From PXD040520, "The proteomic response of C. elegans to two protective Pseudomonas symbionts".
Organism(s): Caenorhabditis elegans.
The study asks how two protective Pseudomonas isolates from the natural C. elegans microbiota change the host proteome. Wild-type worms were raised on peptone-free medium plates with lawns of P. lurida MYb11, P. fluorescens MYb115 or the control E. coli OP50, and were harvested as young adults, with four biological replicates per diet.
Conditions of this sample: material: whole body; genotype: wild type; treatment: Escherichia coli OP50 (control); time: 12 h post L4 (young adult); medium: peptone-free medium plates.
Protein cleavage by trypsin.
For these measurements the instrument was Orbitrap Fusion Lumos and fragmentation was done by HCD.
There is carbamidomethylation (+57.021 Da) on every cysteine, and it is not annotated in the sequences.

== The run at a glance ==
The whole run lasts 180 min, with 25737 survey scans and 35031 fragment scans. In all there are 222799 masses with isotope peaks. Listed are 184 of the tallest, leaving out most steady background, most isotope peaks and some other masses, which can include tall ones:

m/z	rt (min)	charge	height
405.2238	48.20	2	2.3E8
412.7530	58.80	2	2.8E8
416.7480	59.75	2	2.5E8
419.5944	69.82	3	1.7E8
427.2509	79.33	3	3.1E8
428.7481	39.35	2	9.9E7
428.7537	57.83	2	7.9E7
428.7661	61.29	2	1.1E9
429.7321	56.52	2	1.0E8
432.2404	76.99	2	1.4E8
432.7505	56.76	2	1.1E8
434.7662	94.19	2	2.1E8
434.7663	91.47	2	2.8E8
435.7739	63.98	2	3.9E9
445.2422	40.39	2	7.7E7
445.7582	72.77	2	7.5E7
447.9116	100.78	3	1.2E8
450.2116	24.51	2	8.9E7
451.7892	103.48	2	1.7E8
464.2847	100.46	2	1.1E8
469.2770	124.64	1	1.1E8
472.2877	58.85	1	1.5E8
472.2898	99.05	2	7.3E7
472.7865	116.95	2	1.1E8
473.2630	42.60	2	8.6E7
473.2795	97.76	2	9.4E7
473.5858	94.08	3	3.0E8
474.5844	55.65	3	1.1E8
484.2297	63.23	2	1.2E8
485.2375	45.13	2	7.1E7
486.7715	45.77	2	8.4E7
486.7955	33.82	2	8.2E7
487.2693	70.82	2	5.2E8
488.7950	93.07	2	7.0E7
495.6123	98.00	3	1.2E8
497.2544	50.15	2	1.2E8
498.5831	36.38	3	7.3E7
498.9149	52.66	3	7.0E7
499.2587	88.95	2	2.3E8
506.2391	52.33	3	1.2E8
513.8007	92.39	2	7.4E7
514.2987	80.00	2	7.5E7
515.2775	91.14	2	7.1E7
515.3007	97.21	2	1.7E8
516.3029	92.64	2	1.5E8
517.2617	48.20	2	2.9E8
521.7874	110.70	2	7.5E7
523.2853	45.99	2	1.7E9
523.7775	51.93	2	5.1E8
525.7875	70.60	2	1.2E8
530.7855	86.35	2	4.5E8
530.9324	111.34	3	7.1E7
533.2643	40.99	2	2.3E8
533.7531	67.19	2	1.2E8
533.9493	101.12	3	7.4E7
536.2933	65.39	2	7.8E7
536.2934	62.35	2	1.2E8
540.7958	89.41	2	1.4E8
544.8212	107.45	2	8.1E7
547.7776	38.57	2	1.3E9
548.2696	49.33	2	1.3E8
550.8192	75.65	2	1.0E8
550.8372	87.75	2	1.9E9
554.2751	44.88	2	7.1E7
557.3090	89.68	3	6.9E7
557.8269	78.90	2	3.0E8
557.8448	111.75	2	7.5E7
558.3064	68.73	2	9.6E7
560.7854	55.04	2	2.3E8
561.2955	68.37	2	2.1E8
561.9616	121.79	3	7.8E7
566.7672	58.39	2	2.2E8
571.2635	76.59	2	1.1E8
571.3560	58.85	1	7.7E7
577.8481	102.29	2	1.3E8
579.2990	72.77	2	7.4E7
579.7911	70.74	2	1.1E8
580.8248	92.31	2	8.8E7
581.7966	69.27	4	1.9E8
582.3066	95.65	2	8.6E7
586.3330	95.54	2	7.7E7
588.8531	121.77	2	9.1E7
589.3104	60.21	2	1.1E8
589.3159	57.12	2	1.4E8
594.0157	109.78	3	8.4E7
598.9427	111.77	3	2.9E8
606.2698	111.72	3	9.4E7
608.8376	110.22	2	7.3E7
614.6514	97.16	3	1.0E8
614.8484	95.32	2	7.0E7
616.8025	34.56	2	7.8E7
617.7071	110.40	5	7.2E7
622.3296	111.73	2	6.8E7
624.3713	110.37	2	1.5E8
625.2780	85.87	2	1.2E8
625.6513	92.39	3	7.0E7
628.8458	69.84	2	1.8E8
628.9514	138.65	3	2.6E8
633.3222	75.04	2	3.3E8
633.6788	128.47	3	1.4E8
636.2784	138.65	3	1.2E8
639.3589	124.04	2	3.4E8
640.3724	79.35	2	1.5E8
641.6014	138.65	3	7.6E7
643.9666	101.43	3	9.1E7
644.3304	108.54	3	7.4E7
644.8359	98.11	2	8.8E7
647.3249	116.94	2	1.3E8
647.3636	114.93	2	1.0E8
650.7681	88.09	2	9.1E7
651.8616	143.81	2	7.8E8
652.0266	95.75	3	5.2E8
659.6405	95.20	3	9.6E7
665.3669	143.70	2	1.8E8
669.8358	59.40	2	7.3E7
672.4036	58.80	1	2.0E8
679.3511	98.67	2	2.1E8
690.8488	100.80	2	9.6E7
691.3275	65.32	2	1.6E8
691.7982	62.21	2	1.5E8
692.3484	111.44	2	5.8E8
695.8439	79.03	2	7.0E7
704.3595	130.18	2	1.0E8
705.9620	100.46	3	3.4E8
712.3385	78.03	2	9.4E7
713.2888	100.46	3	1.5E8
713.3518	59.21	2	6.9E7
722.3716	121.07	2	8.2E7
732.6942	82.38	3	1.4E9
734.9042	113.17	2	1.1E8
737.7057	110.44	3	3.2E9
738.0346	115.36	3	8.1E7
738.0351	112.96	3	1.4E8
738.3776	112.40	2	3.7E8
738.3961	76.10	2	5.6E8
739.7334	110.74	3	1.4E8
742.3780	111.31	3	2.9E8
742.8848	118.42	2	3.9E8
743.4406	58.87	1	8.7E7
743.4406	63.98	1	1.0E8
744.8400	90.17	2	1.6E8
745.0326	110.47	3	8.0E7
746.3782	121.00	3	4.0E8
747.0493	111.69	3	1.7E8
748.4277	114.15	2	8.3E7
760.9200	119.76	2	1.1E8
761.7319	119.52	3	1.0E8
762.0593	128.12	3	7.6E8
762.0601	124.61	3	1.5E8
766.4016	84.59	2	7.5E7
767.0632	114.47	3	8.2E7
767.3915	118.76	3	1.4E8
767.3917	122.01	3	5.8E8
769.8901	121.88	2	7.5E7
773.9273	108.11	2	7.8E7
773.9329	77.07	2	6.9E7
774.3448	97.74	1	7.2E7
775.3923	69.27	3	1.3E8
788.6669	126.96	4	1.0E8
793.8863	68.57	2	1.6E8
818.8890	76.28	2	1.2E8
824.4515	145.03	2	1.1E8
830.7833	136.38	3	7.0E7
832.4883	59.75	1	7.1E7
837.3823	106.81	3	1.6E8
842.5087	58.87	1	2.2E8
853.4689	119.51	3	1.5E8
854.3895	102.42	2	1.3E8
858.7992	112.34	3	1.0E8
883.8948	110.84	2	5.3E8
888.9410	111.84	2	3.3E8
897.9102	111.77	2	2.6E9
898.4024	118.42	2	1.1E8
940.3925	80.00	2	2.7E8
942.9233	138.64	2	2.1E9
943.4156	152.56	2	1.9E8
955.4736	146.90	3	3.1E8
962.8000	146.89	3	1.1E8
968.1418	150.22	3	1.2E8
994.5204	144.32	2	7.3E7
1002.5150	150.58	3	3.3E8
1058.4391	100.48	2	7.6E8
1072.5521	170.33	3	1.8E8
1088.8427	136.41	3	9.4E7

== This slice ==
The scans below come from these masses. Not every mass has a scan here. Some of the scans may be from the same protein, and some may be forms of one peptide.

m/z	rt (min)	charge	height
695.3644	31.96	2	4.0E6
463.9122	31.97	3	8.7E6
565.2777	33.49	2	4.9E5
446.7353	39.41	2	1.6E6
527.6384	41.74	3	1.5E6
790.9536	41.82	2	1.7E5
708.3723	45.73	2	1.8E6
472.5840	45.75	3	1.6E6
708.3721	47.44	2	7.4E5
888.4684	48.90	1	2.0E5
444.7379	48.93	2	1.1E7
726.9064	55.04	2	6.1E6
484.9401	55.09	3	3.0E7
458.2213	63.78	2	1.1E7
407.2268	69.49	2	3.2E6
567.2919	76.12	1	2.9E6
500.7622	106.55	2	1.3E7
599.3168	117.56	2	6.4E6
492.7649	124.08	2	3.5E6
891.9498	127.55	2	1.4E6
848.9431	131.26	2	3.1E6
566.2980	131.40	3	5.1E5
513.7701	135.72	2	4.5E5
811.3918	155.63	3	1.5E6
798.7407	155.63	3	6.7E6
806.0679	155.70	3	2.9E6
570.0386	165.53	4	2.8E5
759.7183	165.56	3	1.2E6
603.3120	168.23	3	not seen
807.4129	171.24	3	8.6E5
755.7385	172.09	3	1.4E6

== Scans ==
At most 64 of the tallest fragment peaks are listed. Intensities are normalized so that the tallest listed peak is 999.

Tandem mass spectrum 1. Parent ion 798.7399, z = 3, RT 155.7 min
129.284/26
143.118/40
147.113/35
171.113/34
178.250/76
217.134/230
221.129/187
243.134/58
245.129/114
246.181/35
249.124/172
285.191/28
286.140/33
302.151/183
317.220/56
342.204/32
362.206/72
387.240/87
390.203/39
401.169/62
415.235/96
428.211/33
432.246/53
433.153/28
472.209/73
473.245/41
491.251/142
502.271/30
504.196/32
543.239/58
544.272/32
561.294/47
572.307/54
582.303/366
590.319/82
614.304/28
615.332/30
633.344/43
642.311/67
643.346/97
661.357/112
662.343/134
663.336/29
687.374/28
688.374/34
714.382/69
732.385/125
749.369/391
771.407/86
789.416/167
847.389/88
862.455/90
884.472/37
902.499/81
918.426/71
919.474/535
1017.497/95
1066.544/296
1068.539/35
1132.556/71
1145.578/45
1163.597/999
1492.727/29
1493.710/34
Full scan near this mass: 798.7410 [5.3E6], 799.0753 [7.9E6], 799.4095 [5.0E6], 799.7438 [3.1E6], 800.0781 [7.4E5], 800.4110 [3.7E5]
Peak identities: [(147.113, "y1 +K"), (246.181, "y2 +V"), (317.220, "y3 +A"), (432.246, "y4 +D"), (561.294, "y5 +E"), (662.343, "y6 +T"), (749.369, "y7 +S"), (862.455, "y8 +I"), (919.474, "y9 +G"), (1066.544, "y10 +F"), (1163.597, "y11 +P"), (582.303, "y11²⁺"), (1492.727, "y14 +DDV"), (249.124, "b2 +TF"), (362.206, "b3 +L"), (491.251, "b4 +E"), (590.319, "b5 +V"), (661.357, "b6 +A"), (789.416, "b8 +AG"), (902.499, "b9 +I"), (1132.556, "b11 +DD"), (1145.578, "y11-H2O"), (473.245, "b4-H2O"), (572.307, "b5-H2O"), (643.346, "b6-H2O"), (714.382, "b7-H2O"), (771.407, "b8-H2O"), (221.129, "a2"), (143.118, "int VA-CO"), (171.113, "int VA"), (217.134, "int PF-CO"), (243.134, "int LE"), (245.129, "int PF"), (286.140, "int GID"), (302.151, "int PFG"), (342.204, "int LEV"), (390.203, "int FLE"), (401.169, "int GIDD"), (415.235, "int PFGI"), (502.271, "int PFGIS")]
Possible peptides: {"TFLEVAAGIDDVPFGISTEDAVK": "high, 99%"}

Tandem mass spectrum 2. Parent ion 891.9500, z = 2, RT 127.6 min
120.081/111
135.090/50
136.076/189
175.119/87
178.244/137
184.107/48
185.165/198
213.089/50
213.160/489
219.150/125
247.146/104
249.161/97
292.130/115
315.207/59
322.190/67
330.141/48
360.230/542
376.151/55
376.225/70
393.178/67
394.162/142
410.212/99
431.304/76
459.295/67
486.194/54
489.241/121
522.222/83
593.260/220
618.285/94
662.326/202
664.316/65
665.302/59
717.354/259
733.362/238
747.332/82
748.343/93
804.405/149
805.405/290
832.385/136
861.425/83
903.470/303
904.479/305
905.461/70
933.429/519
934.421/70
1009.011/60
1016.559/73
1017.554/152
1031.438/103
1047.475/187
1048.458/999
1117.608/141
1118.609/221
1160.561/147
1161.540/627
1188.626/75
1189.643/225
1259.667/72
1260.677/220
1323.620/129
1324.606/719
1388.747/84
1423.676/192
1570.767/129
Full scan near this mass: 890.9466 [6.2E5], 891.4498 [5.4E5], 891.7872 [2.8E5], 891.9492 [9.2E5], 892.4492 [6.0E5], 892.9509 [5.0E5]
Peak identities: [(175.119, "y1 +R"), (489.241, "y4 +ENA"), (618.285, "y5 +E"), (717.354, "y6 +V"), (832.385, "y7 +D"), (933.429, "y8 +T"), (1048.458, "y9 +N(deam)"), (1161.540, "y10 +I"), (1324.606, "y11 +Y"), (213.160, "b2 +VL"), (360.230, "b3 +F"), (459.295, "b4 +V"), (1031.438, "y9-NH3"), (185.165, "a2"), (431.304, "a4"), (219.150, "int FV-CO"), (247.146, "int FV"), (376.225, "int VYI"), (120.081, "imm(F)"), (136.076, "imm(Y)")]
Possible peptides: {"VLFVYIN(deam)TDVEENAR": "high, 98%"}

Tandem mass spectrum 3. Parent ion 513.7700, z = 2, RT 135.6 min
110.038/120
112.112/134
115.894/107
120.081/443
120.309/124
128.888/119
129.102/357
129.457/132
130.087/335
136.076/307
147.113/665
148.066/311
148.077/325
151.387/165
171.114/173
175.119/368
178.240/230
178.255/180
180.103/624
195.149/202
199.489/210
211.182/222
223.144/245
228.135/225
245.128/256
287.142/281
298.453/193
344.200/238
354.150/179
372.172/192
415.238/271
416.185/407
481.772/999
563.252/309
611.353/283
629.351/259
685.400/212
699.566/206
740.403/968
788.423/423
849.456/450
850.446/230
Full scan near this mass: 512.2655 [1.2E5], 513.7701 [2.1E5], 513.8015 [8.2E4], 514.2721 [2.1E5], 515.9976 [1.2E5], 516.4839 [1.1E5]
Peak identities: [(147.113, "y1 +K"), (611.353, "y5"), (740.403, "y6 +E"), (287.142, "b2 +(+26)-IM(ox)"), (416.185, "b3 +E"), (563.252, "b4 +F"), (129.102, "y1-H2O"), (130.087, "y1-NH3"), (223.144, "b2-CH4SO"), (112.112, "a1"), (481.772, "precursor-CH4SO²⁺"), (120.081, "imm(F)")]
Possible peptides: {"(+26)-IM(ox)EFFGLK": "fairly high, 90%"}

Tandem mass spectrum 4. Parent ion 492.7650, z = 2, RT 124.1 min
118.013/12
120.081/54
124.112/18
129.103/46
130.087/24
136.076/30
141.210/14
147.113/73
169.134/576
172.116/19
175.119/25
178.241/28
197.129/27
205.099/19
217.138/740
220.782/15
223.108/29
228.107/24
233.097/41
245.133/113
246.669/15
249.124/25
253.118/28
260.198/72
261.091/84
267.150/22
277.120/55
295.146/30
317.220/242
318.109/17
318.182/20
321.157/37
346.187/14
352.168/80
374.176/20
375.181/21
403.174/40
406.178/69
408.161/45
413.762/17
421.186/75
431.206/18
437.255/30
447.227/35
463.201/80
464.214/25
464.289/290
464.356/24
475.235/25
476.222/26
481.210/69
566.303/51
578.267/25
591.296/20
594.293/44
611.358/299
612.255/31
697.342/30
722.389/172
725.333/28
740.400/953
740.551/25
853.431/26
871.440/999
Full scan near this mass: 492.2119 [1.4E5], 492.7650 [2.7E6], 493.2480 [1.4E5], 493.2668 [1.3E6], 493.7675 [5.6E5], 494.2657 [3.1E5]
Relative to scan 3, this peptide measures about 42.01 Da lighter. The peaks in common include that scan's y1, y5 and y6. Shifted by that mass: that scan's b2 to 245.133, b3 to 374.176.
Peak identities: [(147.113, "y1 +K"), (260.198, "y2 +L"), (317.220, "y3 +G"), (464.289, "y4 +F"), (611.358, "y5 +F"), (740.400, "y6 +E"), (871.440, "y7 +M"), (245.133, "b2 +IM"), (374.176, "b3 +E"), (725.333, "b6 +FFG"), (129.103, "y1-H2O"), (130.087, "y1-NH3"), (722.389, "y6-H2O"), (853.431, "y7-H2O"), (217.138, "a2"), (697.342, "a6"), (205.099, "int FG"), (233.097, "int ME-CO"), (249.124, "int EF-CO"), (261.091, "int ME"), (267.150, "int FF-CO"), (277.120, "int EF"), (295.146, "int FF"), (318.182, "int FGL"), (352.168, "int FFG"), (408.161, "int MEF"), (481.210, "int EFFG"), (120.081, "imm(F)")]
Possible peptides: {"IMEFFGLK": "high, 99%"}

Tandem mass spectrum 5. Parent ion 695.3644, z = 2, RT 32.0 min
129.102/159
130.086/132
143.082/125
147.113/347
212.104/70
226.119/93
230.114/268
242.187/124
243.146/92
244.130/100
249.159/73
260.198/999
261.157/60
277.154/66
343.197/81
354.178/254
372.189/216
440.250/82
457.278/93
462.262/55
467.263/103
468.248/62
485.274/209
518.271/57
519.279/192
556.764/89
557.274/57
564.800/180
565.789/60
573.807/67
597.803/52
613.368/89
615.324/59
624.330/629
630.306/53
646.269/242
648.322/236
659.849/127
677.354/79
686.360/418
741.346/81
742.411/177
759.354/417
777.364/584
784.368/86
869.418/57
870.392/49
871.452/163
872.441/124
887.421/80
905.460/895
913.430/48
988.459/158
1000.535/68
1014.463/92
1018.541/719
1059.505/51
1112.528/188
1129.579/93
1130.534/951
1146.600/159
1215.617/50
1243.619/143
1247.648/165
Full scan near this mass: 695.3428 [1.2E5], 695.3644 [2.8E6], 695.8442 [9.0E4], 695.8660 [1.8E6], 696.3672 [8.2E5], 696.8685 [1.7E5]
Peak identities: [(147.113, "y1 +K"), (260.198, "y2 +I"), (462.262, "y4 +SD"), (519.279, "y5 +G"), (648.322, "y6 +E"), (777.364, "y7 +E"), (905.460, "y8 +K"), (1018.541, "y9 +L"), (1146.600, "y10 +Q"), (573.807, "y10²⁺"), (1247.648, "y11 +T"), (624.330, "y11²⁺"), (659.849, "y12²⁺ +A"), (143.082, "b2 +AA"), (244.130, "b3 +T"), (372.189, "b4 +Q"), (485.274, "b5 +L"), (613.368, "b6 +K"), (742.411, "b7 +E"), (871.452, "b8 +E"), (1130.534, "b11 +GSD"), (1243.619, "b12 +I"), (129.102, "y1-H2O"), (130.086, "y1-NH3"), (242.187, "y2-H2O"), (630.306, "y6-H2O"), (759.354, "y7-H2O"), (1000.535, "y9-H2O"), (1129.579, "y10-NH3"), (564.800, "y10-H2O²⁺"), (615.324, "y11-H2O²⁺"), (226.119, "b3-H2O"), (354.178, "b4-H2O"), (467.263, "b5-H2O"), (468.248, "b5-NH3"), (1112.528, "b11-H2O"), (556.764, "b11-H2O²⁺"), (457.278, "a5"), (1215.617, "a12"), (686.360, "precursor-H2O²⁺"), (212.104, "int TQ-H2O"), (230.114, "int TQ"), (343.197, "int TQL")]
Possible peptides: {"AATQLKEEGSDIK": "high, 99%"}

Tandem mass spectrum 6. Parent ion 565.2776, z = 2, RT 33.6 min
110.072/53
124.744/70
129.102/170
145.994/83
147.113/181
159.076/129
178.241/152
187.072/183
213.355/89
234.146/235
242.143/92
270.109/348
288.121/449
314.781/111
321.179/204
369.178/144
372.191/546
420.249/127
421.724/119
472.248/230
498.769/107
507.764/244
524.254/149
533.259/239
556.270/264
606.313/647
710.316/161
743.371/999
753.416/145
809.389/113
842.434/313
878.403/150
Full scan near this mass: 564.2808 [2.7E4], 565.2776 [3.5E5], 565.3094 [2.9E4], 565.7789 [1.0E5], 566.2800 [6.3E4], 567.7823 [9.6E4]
Peak identities: [(147.113, "y1 +K"), (234.146, "y2 +S"), (321.179, "y3 +S"), (420.249, "y4 +V"), (606.313, "y6 +GE"), (743.371, "y7 +H"), (372.191, "y7²⁺"), (842.434, "y8 +V"), (421.724, "y8²⁺"), (472.248, "y9²⁺ +T"), (507.764, "y10²⁺ +A"), (187.072, "b2 +DA"), (288.121, "b3 +T"), (524.254, "b5 +VH"), (710.316, "b7 +GE"), (809.389, "b8 +V"), (129.102, "y1-H2O"), (498.769, "y10-H2O²⁺"), (270.109, "b3-H2O"), (369.178, "b4-H2O"), (878.403, "b9-H2O"), (159.076, "a2"), (556.270, "precursor-H2O²⁺"), (110.072, "imm(H)")]
Possible peptides: {"DATVHGEVSSK": "high, 99%"}

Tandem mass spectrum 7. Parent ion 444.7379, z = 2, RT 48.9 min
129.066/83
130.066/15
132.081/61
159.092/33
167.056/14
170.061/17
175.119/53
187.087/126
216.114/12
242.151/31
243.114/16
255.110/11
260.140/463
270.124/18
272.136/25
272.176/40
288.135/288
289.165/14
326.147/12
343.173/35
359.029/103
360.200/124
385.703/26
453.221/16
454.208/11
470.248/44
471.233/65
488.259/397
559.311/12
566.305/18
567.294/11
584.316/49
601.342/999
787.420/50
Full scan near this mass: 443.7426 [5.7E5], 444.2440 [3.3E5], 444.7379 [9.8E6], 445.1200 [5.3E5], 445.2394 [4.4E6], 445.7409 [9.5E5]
Peak identities: [(175.119, "y1 +R"), (289.165, "y2 +N"), (360.200, "y3 +A"), (488.259, "y4 +Q"), (601.342, "y5 +I"), (787.420, "y6 +W"), (288.135, "b2 +TW"), (272.136, "y2-NH3"), (343.173, "y3-NH3"), (470.248, "y4-H2O"), (471.233, "y4-NH3"), (584.316, "y5-NH3"), (385.703, "y6-NH3²⁺"), (270.124, "b2-H2O"), (260.140, "a2"), (242.151, "int IQ"), (159.092, "imm(W)")]
Possible peptides: {"TWIQANR": "high, 99%"}

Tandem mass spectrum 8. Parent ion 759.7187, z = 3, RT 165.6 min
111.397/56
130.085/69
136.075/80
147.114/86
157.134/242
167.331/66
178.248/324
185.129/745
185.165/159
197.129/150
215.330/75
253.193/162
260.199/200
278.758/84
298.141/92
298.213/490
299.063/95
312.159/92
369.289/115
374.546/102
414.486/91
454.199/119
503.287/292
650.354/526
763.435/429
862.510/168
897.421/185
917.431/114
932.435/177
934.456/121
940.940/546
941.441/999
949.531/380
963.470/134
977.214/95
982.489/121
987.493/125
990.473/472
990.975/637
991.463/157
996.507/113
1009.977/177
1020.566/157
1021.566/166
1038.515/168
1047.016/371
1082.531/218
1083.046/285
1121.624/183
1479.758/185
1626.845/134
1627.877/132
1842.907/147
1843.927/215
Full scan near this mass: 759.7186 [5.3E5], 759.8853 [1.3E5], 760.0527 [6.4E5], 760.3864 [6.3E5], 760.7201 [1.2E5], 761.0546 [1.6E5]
Peak identities: [(147.114, "y1 +K"), (260.199, "y2 +I"), (503.287, "y5 +GGE"), (650.354, "y6 +F"), (763.435, "y7 +I"), (862.510, "y8 +V"), (949.531, "y9 +S"), (1020.566, "y10 +A"), (1121.624, "y11 +T"), (1479.758, "y14 +TQE"), (1626.845, "y15 +F"), (897.421, "y16²⁺ +E(k)"), (940.940, "y17²⁺ +S"), (990.473, "y18²⁺ +V"), (1047.016, "y19²⁺ +L"), (1082.531, "y20²⁺ +A"), (185.129, "b2 +LA"), (298.213, "b3 +L"), (130.085, "y1-NH3"), (932.435, "y17-NH3²⁺"), (1038.515, "y19-NH3²⁺"), (157.134, "a2"), (941.441, "y17²⁺+i"), (990.975, "y18²⁺+i"), (1021.566, "y10+i")]
Possible peptides: {"LALVSEFTQETASVIFGGEIK and a potassium ion in place of a proton (+37.956 Da), position not fixed by the fragments": "fairly high, 90%"}

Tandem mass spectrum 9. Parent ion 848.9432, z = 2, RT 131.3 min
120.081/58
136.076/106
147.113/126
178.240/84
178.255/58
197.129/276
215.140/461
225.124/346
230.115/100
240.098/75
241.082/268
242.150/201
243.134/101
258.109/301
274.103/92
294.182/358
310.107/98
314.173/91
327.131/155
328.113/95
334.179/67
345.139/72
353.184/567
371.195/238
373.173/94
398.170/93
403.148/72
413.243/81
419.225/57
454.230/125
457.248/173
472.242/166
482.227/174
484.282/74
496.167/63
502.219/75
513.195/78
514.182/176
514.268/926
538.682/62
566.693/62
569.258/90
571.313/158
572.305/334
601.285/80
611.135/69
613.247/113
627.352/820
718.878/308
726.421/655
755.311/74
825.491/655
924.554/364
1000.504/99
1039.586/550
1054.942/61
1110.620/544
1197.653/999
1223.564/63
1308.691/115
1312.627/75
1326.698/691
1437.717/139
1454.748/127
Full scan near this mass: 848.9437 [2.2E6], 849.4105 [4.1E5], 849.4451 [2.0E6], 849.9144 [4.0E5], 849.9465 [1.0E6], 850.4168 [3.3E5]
Peak identities: [(147.113, "y1 +K"), (294.182, "y2 +F"), (457.248, "y3 +Y"), (514.268, "y4 +G"), (627.352, "y5 +I"), (726.421, "y6 +V"), (825.491, "y7 +V"), (924.554, "y8 +V"), (1039.586, "y9 +D"), (1110.620, "y10 +A"), (1197.653, "y11 +S"), (1326.698, "y12 +E"), (1454.748, "y13 +Q"), (243.134, "b2 +EL"), (371.195, "b3 +Q"), (1308.691, "y12-H2O"), (1437.717, "y13-NH3"), (718.878, "y13-H2O²⁺"), (225.124, "b2-H2O"), (353.184, "b3-H2O"), (482.227, "b4-H2O"), (569.258, "b5-H2O"), (215.140, "a2"), (230.115, "int QE-CO"), (240.098, "int QE-H2O"), (242.150, "int LQ"), (258.109, "int QE"), (274.103, "int SAD"), (314.173, "int DVV"), (327.131, "int QES-H2O"), (334.179, "int IGY"), (345.139, "int QES"), (373.173, "int SADV"), (403.148, "int ESAD"), (413.243, "int DVVV"), (120.081, "imm(F)"), (136.076, "imm(Y)")]
Possible peptides: {"ELQESADVVVIGYFK": "high, 99%"}

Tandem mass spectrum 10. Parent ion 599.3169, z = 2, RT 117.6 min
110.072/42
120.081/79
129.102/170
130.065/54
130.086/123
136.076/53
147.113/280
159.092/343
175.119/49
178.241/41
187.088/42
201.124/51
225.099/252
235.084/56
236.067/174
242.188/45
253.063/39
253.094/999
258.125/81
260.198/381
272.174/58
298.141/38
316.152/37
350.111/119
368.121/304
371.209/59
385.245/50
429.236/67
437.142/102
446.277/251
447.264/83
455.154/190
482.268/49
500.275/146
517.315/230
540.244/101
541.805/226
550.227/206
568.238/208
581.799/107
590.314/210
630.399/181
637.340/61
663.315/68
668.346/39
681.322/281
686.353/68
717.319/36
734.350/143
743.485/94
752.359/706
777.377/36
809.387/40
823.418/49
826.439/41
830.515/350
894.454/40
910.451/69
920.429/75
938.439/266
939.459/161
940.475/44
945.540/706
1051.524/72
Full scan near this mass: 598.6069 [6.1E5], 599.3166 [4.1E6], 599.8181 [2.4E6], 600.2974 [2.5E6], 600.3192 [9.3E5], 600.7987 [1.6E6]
Peak identities: [(147.113, "y1 +K"), (260.198, "y2 +L"), (446.277, "y3 +W"), (517.315, "y4 +A"), (630.399, "y5 +I"), (743.485, "y6 +I"), (830.515, "y7 +S"), (945.540, "y8 +D"), (541.805, "y9²⁺ +H"), (253.094, "b2 +DH"), (368.121, "b3 +D"), (455.154, "b4 +S"), (568.238, "b5 +I"), (681.322, "b6 +I"), (752.359, "b7 +A"), (938.439, "b8 +W"), (1051.524, "b9 +L"), (129.102, "y1-H2O"), (130.086, "y1-NH3"), (242.188, "y2-H2O"), (235.084, "b2-H2O"), (350.111, "b3-H2O"), (437.142, "b4-H2O"), (550.227, "b5-H2O"), (663.315, "b6-H2O"), (734.350, "b7-H2O"), (920.429, "b8-H2O"), (225.099, "a2"), (540.244, "a5"), (590.314, "precursor-H2O²⁺"), (201.124, "int SI"), (258.125, "int AW"), (298.141, "int DSI-H2O"), (316.152, "int DSI"), (371.209, "int IAW"), (385.245, "int SIIA"), (429.236, "int DSII"), (110.072, "imm(H)"), (159.092, "imm(W)")]
Possible peptides: {"DHDSIIAWLK": "high, 99%"}

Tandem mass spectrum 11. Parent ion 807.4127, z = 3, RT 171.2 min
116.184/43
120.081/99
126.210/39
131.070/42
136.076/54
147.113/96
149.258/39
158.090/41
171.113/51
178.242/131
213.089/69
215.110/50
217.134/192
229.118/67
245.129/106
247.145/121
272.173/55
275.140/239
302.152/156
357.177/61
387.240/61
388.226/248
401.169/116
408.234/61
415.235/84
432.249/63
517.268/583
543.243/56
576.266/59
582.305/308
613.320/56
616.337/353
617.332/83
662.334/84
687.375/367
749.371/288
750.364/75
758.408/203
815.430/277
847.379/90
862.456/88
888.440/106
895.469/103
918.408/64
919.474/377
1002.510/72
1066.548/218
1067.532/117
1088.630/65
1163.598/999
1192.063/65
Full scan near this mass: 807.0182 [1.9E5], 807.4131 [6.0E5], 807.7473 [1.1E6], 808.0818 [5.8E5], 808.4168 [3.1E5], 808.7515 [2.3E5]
Against scan 1, the neutral mass is about 26.02 Da heavier. The peaks in common include scan 1's y4, y6, y7, y8, y9, y10, y11 and y11²⁺. Moved by the same mass: scan 1's b2 to 275.140, b3 to 388.226, b4 to 517.268, b5 to 616.337, b6 to 687.375.
Peak identities: [(147.113, "y1 +K"), (432.249, "y4 +DAV"), (662.334, "y6 +TE"), (749.371, "y7 +S"), (862.456, "y8 +I"), (919.474, "y9 +G"), (1066.548, "y10 +F"), (1163.598, "y11 +P"), (582.305, "y11²⁺"), (275.140, "b2 +(+26)-TF"), (388.226, "b3 +L"), (517.268, "b4 +E"), (616.337, "b5 +V"), (687.375, "b6 +A"), (758.408, "b7 +A"), (815.430, "b8 +G"), (247.145, "a2"), (171.113, "int VA"), (217.134, "int PF-CO"), (229.118, "int EV"), (245.129, "int PF"), (302.152, "int PFG"), (357.177, "int AGID"), (401.169, "int GIDD"), (415.235, "int PFGI"), (120.081, "imm(F)")]
Possible peptides: {"(+26)-TFLEVAAGIDDVPFGISTEDAVK": "fairly high, 90%"}

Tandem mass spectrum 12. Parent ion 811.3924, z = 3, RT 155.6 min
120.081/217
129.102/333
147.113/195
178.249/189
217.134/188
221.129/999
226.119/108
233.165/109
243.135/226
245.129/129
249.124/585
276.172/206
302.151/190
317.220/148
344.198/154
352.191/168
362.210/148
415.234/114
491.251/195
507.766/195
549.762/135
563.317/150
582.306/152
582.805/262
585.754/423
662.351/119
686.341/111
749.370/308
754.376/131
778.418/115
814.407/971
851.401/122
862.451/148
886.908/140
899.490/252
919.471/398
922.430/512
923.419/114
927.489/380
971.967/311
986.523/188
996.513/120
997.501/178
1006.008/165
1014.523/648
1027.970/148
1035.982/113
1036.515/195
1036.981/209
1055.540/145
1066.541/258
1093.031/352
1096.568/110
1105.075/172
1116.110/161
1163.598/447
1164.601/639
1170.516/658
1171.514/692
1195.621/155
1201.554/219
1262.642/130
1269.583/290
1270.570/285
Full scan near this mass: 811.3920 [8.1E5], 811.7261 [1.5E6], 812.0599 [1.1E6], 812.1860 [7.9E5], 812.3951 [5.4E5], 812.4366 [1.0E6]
Against scan 1, this peptide measures about 37.96 Da heavier. Shared peaks include scan 1's y1, y3, y7, y8, y9, y10, y11 and y11²⁺. Moved by the same mass: that scan's b11 to 1170.516.
Peak identities: [(147.113, "y1 +K"), (317.220, "y3 +AV"), (749.370, "y7"), (862.451, "y8 +I"), (919.471, "y9 +G"), (1066.541, "y10 +F"), (1163.598, "y11 +P"), (582.306, "y11²⁺"), (1262.642, "y12 +V"), (1035.982, "y20²⁺"), (249.124, "b2 +TF"), (362.210, "b3 +L"), (491.251, "b4 +E"), (1170.516, "b11"), (1269.583, "b12 +V"), (129.102, "y1-H2O"), (344.198, "b3-H2O"), (221.129, "a2"), (302.151, "int PFG"), (415.234, "int PFGI"), (120.081, "imm(F)"), (1164.601, "y11+i"), (1171.514, "b11+i")]
Possible peptides: {"TFLEVAAGIDDVPFGISTEDAVK with a potassium ion in place of a proton (+37.956 Da); the site is not settled": "fairly high, 90%"}

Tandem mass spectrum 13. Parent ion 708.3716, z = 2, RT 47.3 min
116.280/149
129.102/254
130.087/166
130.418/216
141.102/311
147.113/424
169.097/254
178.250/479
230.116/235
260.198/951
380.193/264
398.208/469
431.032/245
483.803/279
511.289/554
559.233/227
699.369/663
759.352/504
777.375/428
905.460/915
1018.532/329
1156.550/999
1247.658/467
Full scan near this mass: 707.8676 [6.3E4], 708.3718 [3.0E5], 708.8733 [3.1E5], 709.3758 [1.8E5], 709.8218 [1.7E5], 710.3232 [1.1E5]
Compared with scan 5, the neutral mass is about 26.01 Da heavier. Recurring here: scan 5's y1, y2, y8 and y11. Shifted by that mass: that scan's b2 to 169.097, b4 to 398.208, b5 to 511.289, b11 to 1156.550.
Peak identities: [(147.113, "y1 +K"), (260.198, "y2 +I"), (905.460, "y8"), (1247.658, "y11 +TQL"), (169.097, "b2 +(+26)-AA"), (398.208, "b4 +TQ"), (511.289, "b5 +L"), (1156.550, "b11"), (129.102, "y1-H2O"), (130.087, "y1-NH3"), (759.352, "y7-H2O"), (380.193, "b4-H2O"), (141.102, "a2"), (699.369, "precursor-H2O²⁺"), (230.116, "int TQ")]
Possible peptides: {"(+26)-AATQLKEEGSDIK": "fairly high, 90%"}

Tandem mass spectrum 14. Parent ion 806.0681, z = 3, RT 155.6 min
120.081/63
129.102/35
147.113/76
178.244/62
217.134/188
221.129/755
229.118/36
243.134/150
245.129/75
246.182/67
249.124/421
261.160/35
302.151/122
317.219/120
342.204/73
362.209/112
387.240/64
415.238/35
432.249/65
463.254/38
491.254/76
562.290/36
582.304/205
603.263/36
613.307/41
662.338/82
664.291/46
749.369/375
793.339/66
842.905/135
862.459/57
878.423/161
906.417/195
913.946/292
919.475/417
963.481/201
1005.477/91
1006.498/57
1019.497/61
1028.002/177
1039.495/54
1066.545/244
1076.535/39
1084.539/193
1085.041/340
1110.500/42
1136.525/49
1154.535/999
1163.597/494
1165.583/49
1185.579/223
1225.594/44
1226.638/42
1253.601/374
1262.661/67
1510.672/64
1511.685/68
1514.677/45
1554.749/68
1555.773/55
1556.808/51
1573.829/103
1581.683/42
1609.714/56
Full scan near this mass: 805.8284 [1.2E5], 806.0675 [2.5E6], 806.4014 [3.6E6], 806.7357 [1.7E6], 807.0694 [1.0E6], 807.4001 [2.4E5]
Against scan 1, the neutral mass is about 21.98 Da heavier. The peaks in common include scan 1's y4, y6, y7, y8, y9, y10, y11 and y11²⁺. Shifted by that mass: that scan's b11 to 1154.535.
Peak identities: [(147.113, "y1 +K"), (246.182, "y2 +V"), (317.219, "y3 +A"), (432.249, "y4 +D"), (662.338, "y6 +TE"), (749.369, "y7 +S"), (862.459, "y8 +I"), (919.475, "y9 +G"), (1066.545, "y10 +F"), (1163.597, "y11 +P"), (582.304, "y11²⁺"), (1262.661, "y12 +V"), (842.905, "y16²⁺"), (878.423, "y17²⁺ +A"), (913.946, "y18²⁺ +A"), (963.481, "y19²⁺ +V"), (1028.002, "y20²⁺ +E"), (1084.539, "y21²⁺ +L"), (249.124, "b2 +TF"), (362.209, "b3 +L"), (491.254, "b4 +E"), (1154.535, "b11"), (1253.601, "b12 +V"), (1554.749, "b15 +PFG"), (129.102, "y1-H2O"), (1019.497, "y20-NH3²⁺"), (1136.525, "b11-H2O"), (221.129, "a2"), (463.254, "a4"), (217.134, "int PF-CO"), (229.118, "int EV"), (243.134, "int LE"), (245.129, "int PF"), (261.160, "int FL"), (302.151, "int PFG"), (342.204, "int LEV"), (415.238, "int PFGI"), (120.081, "imm(F)"), (1085.041, "y21²⁺+i")]
Possible peptides: {"TFLEVAAGIDDVPFGISTEDAVK with a sodium ion in place of a proton (+21.982 Da) (unlocalised)": "fairly high, 90%"}

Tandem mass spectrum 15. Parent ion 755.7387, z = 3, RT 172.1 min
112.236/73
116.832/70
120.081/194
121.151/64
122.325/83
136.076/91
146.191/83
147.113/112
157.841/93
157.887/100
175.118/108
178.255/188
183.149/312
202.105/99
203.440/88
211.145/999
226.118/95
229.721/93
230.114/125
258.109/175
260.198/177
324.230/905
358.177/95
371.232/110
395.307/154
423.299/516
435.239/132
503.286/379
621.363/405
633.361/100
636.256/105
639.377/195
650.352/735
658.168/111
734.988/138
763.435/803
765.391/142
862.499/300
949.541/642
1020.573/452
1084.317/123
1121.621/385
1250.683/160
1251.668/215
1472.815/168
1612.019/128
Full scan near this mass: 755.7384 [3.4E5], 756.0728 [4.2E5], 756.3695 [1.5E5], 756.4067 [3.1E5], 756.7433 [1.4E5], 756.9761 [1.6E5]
Compared with scan 8, the neutral mass is about 11.94 Da lighter. Shared peaks include scan 8's y2, y5, y6, y7, y8, y9, y10 and y11.
Peak identities: [(147.113, "y1 +K"), (260.198, "y2 +I"), (503.286, "y5 +GGE"), (650.352, "y6 +F"), (763.435, "y7 +I"), (862.499, "y8 +V"), (949.541, "y9 +S"), (1020.573, "y10 +A"), (1121.621, "y11 +T"), (1250.683, "y12 +E"), (211.145, "b2 +(+26)-LA"), (324.230, "b3 +L"), (423.299, "b4 +V"), (639.377, "b6 +SE"), (371.232, "y3-H2O"), (621.363, "b6-H2O"), (183.149, "a2"), (230.114, "int TQ"), (258.109, "int QE"), (120.081, "imm(F)")]
Possible peptides: {"(+26)-LALVSEFTQETASVIFGGEIK": "fairly high, 90%"}

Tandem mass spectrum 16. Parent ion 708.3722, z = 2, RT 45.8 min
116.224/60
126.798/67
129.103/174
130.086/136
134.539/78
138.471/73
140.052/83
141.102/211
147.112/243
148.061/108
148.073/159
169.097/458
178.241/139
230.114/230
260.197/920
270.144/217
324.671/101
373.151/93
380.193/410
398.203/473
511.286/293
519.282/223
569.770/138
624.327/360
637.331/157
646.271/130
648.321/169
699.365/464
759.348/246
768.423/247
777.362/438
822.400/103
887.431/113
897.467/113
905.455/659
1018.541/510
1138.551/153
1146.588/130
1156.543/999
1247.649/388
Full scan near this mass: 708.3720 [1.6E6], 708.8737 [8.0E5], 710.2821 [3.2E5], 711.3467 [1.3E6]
Same precursor as scan 13, but 2 min earlier. Recurring here: that scan's b2, b4, b5, b11, y1, y2, y8 and y11.
Peak identities: [(147.112, "y1 +K"), (260.197, "y2 +I"), (519.282, "y5 +GSD"), (648.321, "y6 +E"), (777.362, "y7 +E"), (905.455, "y8 +K"), (1018.541, "y9 +L"), (1247.649, "y11 +TQ"), (624.327, "y11²⁺"), (169.097, "b2 +(+26)-AA"), (270.144, "b3 +T"), (398.203, "b4 +Q"), (511.286, "b5 +L"), (768.423, "b7 +KE"), (897.467, "b8 +E"), (1156.543, "b11 +GSD"), (129.103, "y1-H2O"), (130.086, "y1-NH3"), (759.348, "y7-H2O"), (380.193, "b4-H2O"), (569.770, "b11-H2O²⁺"), (141.102, "a2"), (699.365, "precursor-H2O²⁺"), (230.114, "int TQ")]
Possible peptides: {"(+26)-AATQLKEEGSDIK": "fairly high, 90%"}

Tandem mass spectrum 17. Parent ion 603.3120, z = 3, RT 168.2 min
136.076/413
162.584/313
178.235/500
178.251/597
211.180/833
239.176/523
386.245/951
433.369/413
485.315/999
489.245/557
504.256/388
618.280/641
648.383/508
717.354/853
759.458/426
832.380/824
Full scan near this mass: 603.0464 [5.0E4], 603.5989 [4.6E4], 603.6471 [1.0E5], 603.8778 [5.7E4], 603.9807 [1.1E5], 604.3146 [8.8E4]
Compared with scan 2, the neutral mass is about 25.03 Da heavier. Recurring here: that scan's y4, y5, y6 and y7.
Peak identities: [(489.245, "y4"), (618.280, "y5 +E"), (717.354, "y6 +V"), (832.380, "y7 +D"), (239.176, "b2 +(+26)-VL"), (386.245, "b3 +F"), (485.315, "b4 +V"), (648.383, "b5 +Y"), (211.180, "a2"), (136.076, "imm(Y)")]
Possible peptides: {"(+26)-VLFVYINTDVEENAR": "fairly high, 90%"}

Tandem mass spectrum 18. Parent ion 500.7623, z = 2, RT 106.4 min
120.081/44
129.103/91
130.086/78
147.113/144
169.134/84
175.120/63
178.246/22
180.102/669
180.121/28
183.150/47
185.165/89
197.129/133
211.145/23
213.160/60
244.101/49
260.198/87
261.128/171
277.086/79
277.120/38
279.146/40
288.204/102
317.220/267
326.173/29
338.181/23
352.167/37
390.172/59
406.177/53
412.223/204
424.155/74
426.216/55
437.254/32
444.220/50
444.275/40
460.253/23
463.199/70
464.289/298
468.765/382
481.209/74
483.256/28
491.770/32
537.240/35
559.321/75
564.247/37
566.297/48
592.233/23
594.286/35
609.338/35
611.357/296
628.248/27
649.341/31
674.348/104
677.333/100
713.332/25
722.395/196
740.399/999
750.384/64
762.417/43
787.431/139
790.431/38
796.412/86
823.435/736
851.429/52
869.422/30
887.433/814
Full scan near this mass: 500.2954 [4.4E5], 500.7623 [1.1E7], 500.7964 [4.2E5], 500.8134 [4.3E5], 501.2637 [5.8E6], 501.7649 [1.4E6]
Relative to scan 4, the neutral mass is about 15.99 Da heavier. Shared peaks include that scan's y1, y2, y3, y4, y5 and y6. Moved by the same mass: that scan's b2 to 261.128, b3 to 390.172, y7 to 887.433.
Peak identities: [(147.113, "y1 +K"), (260.198, "y2 +L"), (317.220, "y3 +G"), (464.289, "y4 +F"), (611.357, "y5 +F"), (740.399, "y6 +E"), (887.433, "y7 +M(ox)"), (444.220, "y7²⁺"), (261.128, "b2 +IM(ox)"), (390.172, "b3 +E"), (537.240, "b4 +F"), (129.103, "y1-H2O"), (130.086, "y1-NH3"), (722.395, "y6-H2O"), (823.435, "y7-CH4SO"), (869.422, "y7-H2O"), (412.223, "y7-CH4SO²⁺"), (197.129, "b2-CH4SO"), (326.173, "b3-CH4SO"), (677.333, "b6-CH4SO"), (468.765, "precursor-CH4SO²⁺"), (277.086, "int M(ox)E"), (277.120, "int EF"), (352.167, "int FFG"), (424.155, "int M(ox)EF"), (481.209, "int EFFG"), (120.081, "imm(F)")]
Possible peptides: {"IM(ox)EFFGLK": "high, 99%"}

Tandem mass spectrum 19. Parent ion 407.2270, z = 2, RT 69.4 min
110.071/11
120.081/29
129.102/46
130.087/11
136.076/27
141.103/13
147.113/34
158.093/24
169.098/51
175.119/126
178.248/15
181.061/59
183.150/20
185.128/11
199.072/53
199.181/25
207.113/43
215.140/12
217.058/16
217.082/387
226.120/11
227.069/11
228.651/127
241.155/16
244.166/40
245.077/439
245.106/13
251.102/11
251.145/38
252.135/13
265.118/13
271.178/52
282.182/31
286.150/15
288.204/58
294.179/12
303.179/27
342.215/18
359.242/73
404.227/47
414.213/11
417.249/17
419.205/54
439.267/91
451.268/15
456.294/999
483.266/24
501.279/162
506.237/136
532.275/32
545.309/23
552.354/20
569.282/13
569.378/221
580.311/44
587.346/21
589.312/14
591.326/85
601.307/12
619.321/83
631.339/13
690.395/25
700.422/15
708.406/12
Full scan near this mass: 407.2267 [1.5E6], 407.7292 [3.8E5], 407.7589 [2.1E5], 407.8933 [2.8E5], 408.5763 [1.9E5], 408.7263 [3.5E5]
Peak identities: [(175.119, "y1 +R"), (288.204, "y2 +I"), (359.242, "y3 +A"), (456.294, "y4 +P"), (228.651, "y4²⁺"), (569.378, "y5 +L"), (245.077, "b2 +DE"), (158.093, "y1-NH3"), (271.178, "y2-NH3"), (342.215, "y3-NH3"), (439.267, "y4-NH3"), (552.354, "y5-NH3"), (227.069, "b2-H2O"), (217.082, "a2"), (141.103, "int PA-CO"), (169.098, "int PA"), (185.128, "int AI"), (282.182, "int LPA")]
Possible peptides: {"DELPAIR": "high, 99%"}

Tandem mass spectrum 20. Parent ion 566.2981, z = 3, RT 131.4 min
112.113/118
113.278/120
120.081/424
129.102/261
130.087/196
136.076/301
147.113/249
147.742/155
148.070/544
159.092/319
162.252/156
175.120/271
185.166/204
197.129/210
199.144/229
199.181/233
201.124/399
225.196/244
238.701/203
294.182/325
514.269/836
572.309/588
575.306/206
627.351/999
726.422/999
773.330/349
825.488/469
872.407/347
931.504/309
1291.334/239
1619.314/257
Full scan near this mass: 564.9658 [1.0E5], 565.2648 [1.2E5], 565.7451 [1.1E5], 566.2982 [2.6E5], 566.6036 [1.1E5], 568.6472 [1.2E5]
Same neutral mass as scan 9, at another charge and at about the same time. Shared peaks include that scan's y1, y2, y4, y5, y6 and y7.
Peak identities: [(147.113, "y1 +K"), (294.182, "y2 +F"), (514.269, "y4 +GY"), (627.351, "y5 +I"), (726.422, "y6 +V"), (825.488, "y7 +V"), (773.330, "b7"), (872.407, "b8 +V"), (129.102, "y1-H2O"), (130.087, "y1-NH3"), (199.144, "int VV"), (120.081, "imm(F)"), (136.076, "imm(Y)")]
Possible peptides: {"ELQESADVVVIGYFK": "high, 99%"}

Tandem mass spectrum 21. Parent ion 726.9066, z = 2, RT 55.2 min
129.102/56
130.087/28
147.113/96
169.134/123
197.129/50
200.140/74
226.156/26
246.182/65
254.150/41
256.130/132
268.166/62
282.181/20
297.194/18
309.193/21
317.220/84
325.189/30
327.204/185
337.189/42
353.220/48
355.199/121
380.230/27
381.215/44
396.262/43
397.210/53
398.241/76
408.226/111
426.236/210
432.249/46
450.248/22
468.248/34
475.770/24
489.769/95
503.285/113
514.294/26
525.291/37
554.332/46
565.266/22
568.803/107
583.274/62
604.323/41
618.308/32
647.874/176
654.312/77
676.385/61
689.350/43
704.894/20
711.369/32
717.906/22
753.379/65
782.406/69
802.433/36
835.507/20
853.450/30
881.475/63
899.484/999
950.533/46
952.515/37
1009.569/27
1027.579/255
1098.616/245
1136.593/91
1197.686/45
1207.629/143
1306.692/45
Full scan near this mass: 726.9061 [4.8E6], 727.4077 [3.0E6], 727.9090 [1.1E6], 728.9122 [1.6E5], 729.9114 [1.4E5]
Peak identities: [(147.113, "y1 +K"), (246.182, "y2 +V"), (317.220, "y3 +A"), (432.249, "y4 +D"), (503.285, "y5 +A"), (618.308, "y6 +D"), (689.350, "y7 +A"), (802.433, "y8 +L"), (899.484, "y9 +P"), (450.248, "y9²⁺"), (1027.579, "y10 +K"), (514.294, "y10²⁺"), (1098.616, "y11 +A"), (1197.686, "y12 +V"), (647.874, "y13²⁺ +P"), (676.385, "y14²⁺ +G"), (256.130, "b3 +TGP"), (355.199, "b4 +V"), (426.236, "b5 +A"), (554.332, "b6 +K"), (835.507, "b9 +PLA"), (950.533, "b10 +D"), (475.770, "b10²⁺"), (1136.593, "b12 +AD"), (568.803, "b12²⁺"), (1207.629, "b13 +A"), (604.323, "b13²⁺"), (1306.692, "b14 +V"), (129.102, "y1-H2O"), (130.087, "y1-NH3"), (881.475, "y9-H2O"), (1009.569, "y10-H2O"), (337.189, "b4-H2O"), (408.226, "b5-H2O"), (327.204, "a4"), (398.241, "a5"), (717.906, "precursor-H2O²⁺"), (169.134, "int PV-CO"), (197.129, "int PV"), (200.140, "int AK"), (226.156, "int KP"), (254.150, "int GPV"), (268.166, "int PVA"), (282.181, "int PLA"), (297.194, "int AKP"), (325.189, "int GPVA"), (396.262, "int PVAK"), (397.210, "int PLAD"), (468.248, "int PLADA"), (583.274, "int PLADAD")]
Possible peptides: {"TGPVAKPLADADAVK": "high, 99%"}

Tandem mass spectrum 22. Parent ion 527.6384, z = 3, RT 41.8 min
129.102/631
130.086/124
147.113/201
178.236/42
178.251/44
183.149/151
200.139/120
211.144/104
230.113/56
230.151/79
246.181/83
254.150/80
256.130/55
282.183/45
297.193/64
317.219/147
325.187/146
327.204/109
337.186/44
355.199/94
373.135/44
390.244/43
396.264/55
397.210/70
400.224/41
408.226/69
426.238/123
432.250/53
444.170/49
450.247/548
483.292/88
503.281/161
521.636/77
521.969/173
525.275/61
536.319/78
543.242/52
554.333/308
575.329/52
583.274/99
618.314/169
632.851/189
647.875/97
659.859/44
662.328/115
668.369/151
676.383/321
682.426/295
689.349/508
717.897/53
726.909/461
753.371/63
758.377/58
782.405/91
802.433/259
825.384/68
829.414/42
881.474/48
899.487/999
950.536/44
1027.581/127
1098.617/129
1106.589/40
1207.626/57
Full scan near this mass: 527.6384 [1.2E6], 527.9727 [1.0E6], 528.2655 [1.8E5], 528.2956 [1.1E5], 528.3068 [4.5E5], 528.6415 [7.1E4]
Compared with scan 21, this peptide measures about 128.09 Da heavier. Shared peaks include scan 21's y7, y8, y9, y9²⁺, y10, y11, y13²⁺ and y14²⁺. Shifted by that mass, divided by the ion's charge: that scan's b4 to 483.292 (b5 here), b5 to 554.333 (b6 here), b6 to 682.426 (b7 here), b12²⁺ to 632.851 (b13²⁺ here), b13²⁺ to 668.369 (b14²⁺ here).
Peak identities: [(147.113, "y1 +K"), (246.181, "y2 +V"), (317.219, "y3 +A"), (432.250, "y4 +D"), (503.281, "y5 +A"), (618.314, "y6 +D"), (689.349, "y7 +A"), (802.433, "y8 +L"), (899.487, "y9 +P"), (450.247, "y9²⁺"), (1027.581, "y10 +K"), (1098.617, "y11 +A"), (647.875, "y13²⁺ +PV"), (676.383, "y14²⁺ +G"), (726.909, "y15²⁺ +T"), (230.151, "b2 +KT"), (483.292, "b5 +GPV"), (554.333, "b6 +A"), (682.426, "b7 +K"), (390.244, "b8²⁺ +P"), (632.851, "b13²⁺"), (668.369, "b14²⁺ +A"), (717.897, "b15²⁺ +V"), (129.102, "y1-H2O"), (130.086, "y1-NH3"), (881.474, "y9-H2O"), (536.319, "b6-H2O"), (659.859, "b14-NH3²⁺"), (521.636, "precursor-H2O³⁺"), (521.969, "precursor-NH3³⁺"), (183.149, "int PL-CO"), (200.139, "int AK"), (211.144, "int PL"), (254.150, "int GPV"), (256.130, "int TGP"), (282.183, "int PLA"), (297.193, "int AKP"), (325.187, "int GPVA"), (355.199, "int TGPV"), (373.135, "int ADAD"), (396.264, "int PVAK"), (397.210, "int PLAD"), (583.274, "int PLADAD")]
Possible peptides: {"KTGPVAKPLADADAVK": "high, 99%"}

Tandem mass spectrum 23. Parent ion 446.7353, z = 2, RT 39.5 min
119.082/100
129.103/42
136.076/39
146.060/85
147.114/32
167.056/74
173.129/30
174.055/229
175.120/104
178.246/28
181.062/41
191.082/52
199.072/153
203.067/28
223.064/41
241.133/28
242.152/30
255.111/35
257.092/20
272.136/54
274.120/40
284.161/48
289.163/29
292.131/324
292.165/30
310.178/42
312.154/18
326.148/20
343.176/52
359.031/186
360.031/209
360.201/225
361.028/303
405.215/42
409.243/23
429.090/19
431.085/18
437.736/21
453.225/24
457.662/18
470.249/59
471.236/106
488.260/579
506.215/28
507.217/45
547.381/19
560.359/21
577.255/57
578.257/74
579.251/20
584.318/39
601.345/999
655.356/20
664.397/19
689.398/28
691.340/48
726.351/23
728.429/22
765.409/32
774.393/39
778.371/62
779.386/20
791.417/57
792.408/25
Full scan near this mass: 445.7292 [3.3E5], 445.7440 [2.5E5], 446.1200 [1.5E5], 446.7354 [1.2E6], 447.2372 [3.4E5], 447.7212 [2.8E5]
Against scan 7, this peptide measures about 3.99 Da heavier. Recurring here: scan 7's y1, y2, y3, y4 and y5. Moved by the same mass: scan 7's b2 to 292.131, y6 to 791.417.
Peak identities: [(175.120, "y1 +R"), (289.163, "y2 +N"), (360.201, "y3 +A"), (488.260, "y4 +Q"), (601.345, "y5 +I"), (791.417, "y6 +W(kyn)"), (292.131, "b2 +TW(kyn)"), (405.215, "b3 +I"), (272.136, "y2-NH3"), (343.176, "y3-NH3"), (470.249, "y4-H2O"), (471.236, "y4-NH3"), (584.318, "y5-NH3"), (774.393, "y6-NH3"), (274.120, "b2-H2O"), (437.736, "precursor-H2O²⁺"), (242.152, "int IQ")]
Possible peptides: {"TW(kyn)IQANR": "fairly high, 90%"}

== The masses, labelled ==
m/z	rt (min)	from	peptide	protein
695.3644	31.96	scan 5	AATQLKEEGSDIK	pdi-2
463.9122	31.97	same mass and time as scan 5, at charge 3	AATQLKEEGSDIK	pdi-2
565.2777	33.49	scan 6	DATVHGEVSSK	pdi-2
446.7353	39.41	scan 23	TW(kyn)IQANR	pdi-2
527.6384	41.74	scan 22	KTGPVAKPLADADAVK	pdi-2
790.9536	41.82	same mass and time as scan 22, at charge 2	KTGPVAKPLADADAVK	pdi-2
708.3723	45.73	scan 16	(+26)-AATQLKEEGSDIK	pdi-2
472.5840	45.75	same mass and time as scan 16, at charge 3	(+26)-AATQLKEEGSDIK	pdi-2
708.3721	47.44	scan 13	(+26)-AATQLKEEGSDIK	pdi-2
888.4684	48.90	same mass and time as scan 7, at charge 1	TWIQANR	pdi-2
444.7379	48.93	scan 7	TWIQANR	pdi-2
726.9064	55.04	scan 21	TGPVAKPLADADAVK	pdi-2
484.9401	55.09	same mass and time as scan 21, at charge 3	TGPVAKPLADADAVK	pdi-2
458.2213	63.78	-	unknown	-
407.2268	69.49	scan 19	DELPAIR	pdi-2
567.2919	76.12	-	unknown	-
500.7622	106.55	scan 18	IM(ox)EFFGLK	pdi-2
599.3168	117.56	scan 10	DHDSIIAWLK	pdi-2
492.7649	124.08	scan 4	IMEFFGLK	pdi-2
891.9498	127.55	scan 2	VLFVYIN(deam)TDVEENAR	pdi-2
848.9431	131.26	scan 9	ELQESADVVVIGYFK	pdi-2
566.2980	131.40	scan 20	ELQESADVVVIGYFK	pdi-2
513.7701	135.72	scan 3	(+26)-IM(ox)EFFGLK	pdi-2
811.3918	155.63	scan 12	TFLEVAAGIDDVPFGISTEDAVK with a potassium ion in place of a proton (+37.956 Da) (unlocalised)	pdi-2
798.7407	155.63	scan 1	TFLEVAAGIDDVPFGISTEDAVK	pdi-2
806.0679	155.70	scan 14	TFLEVAAGIDDVPFGISTEDAVK plus a sodium ion in place of a proton (+21.982 Da), site not determined	pdi-2
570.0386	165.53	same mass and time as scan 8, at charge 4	LALVSEFTQETASVIFGGEIK, carrying a potassium ion in place of a proton (+37.956 Da) at an undetermined site	pdi-2
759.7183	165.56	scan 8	LALVSEFTQETASVIFGGEIK + a potassium ion in place of a proton (+37.956 Da) (site open)	pdi-2
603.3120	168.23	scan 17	(+26)-VLFVYINTDVEENAR	pdi-2
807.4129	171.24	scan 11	(+26)-TFLEVAAGIDDVPFGISTEDAVK	pdi-2
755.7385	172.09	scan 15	(+26)-LALVSEFTQETASVIFGGEIK	pdi-2

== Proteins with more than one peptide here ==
- Scans 1, 2, 3, 4, 5, 6, 7, 8, 9, 10, 11, 12, 13, 14, 15, 16, 17, 18, 19, 20, 21, 22 and 23: 12 peptides of Protein disulfide-isomerase 2 (pdi-2, Q17770). These scans cover residues 65-77, 82-92, 117-126, 128-158, 167-189, 223-250, 282-304 and 306-312 of its 493 residues.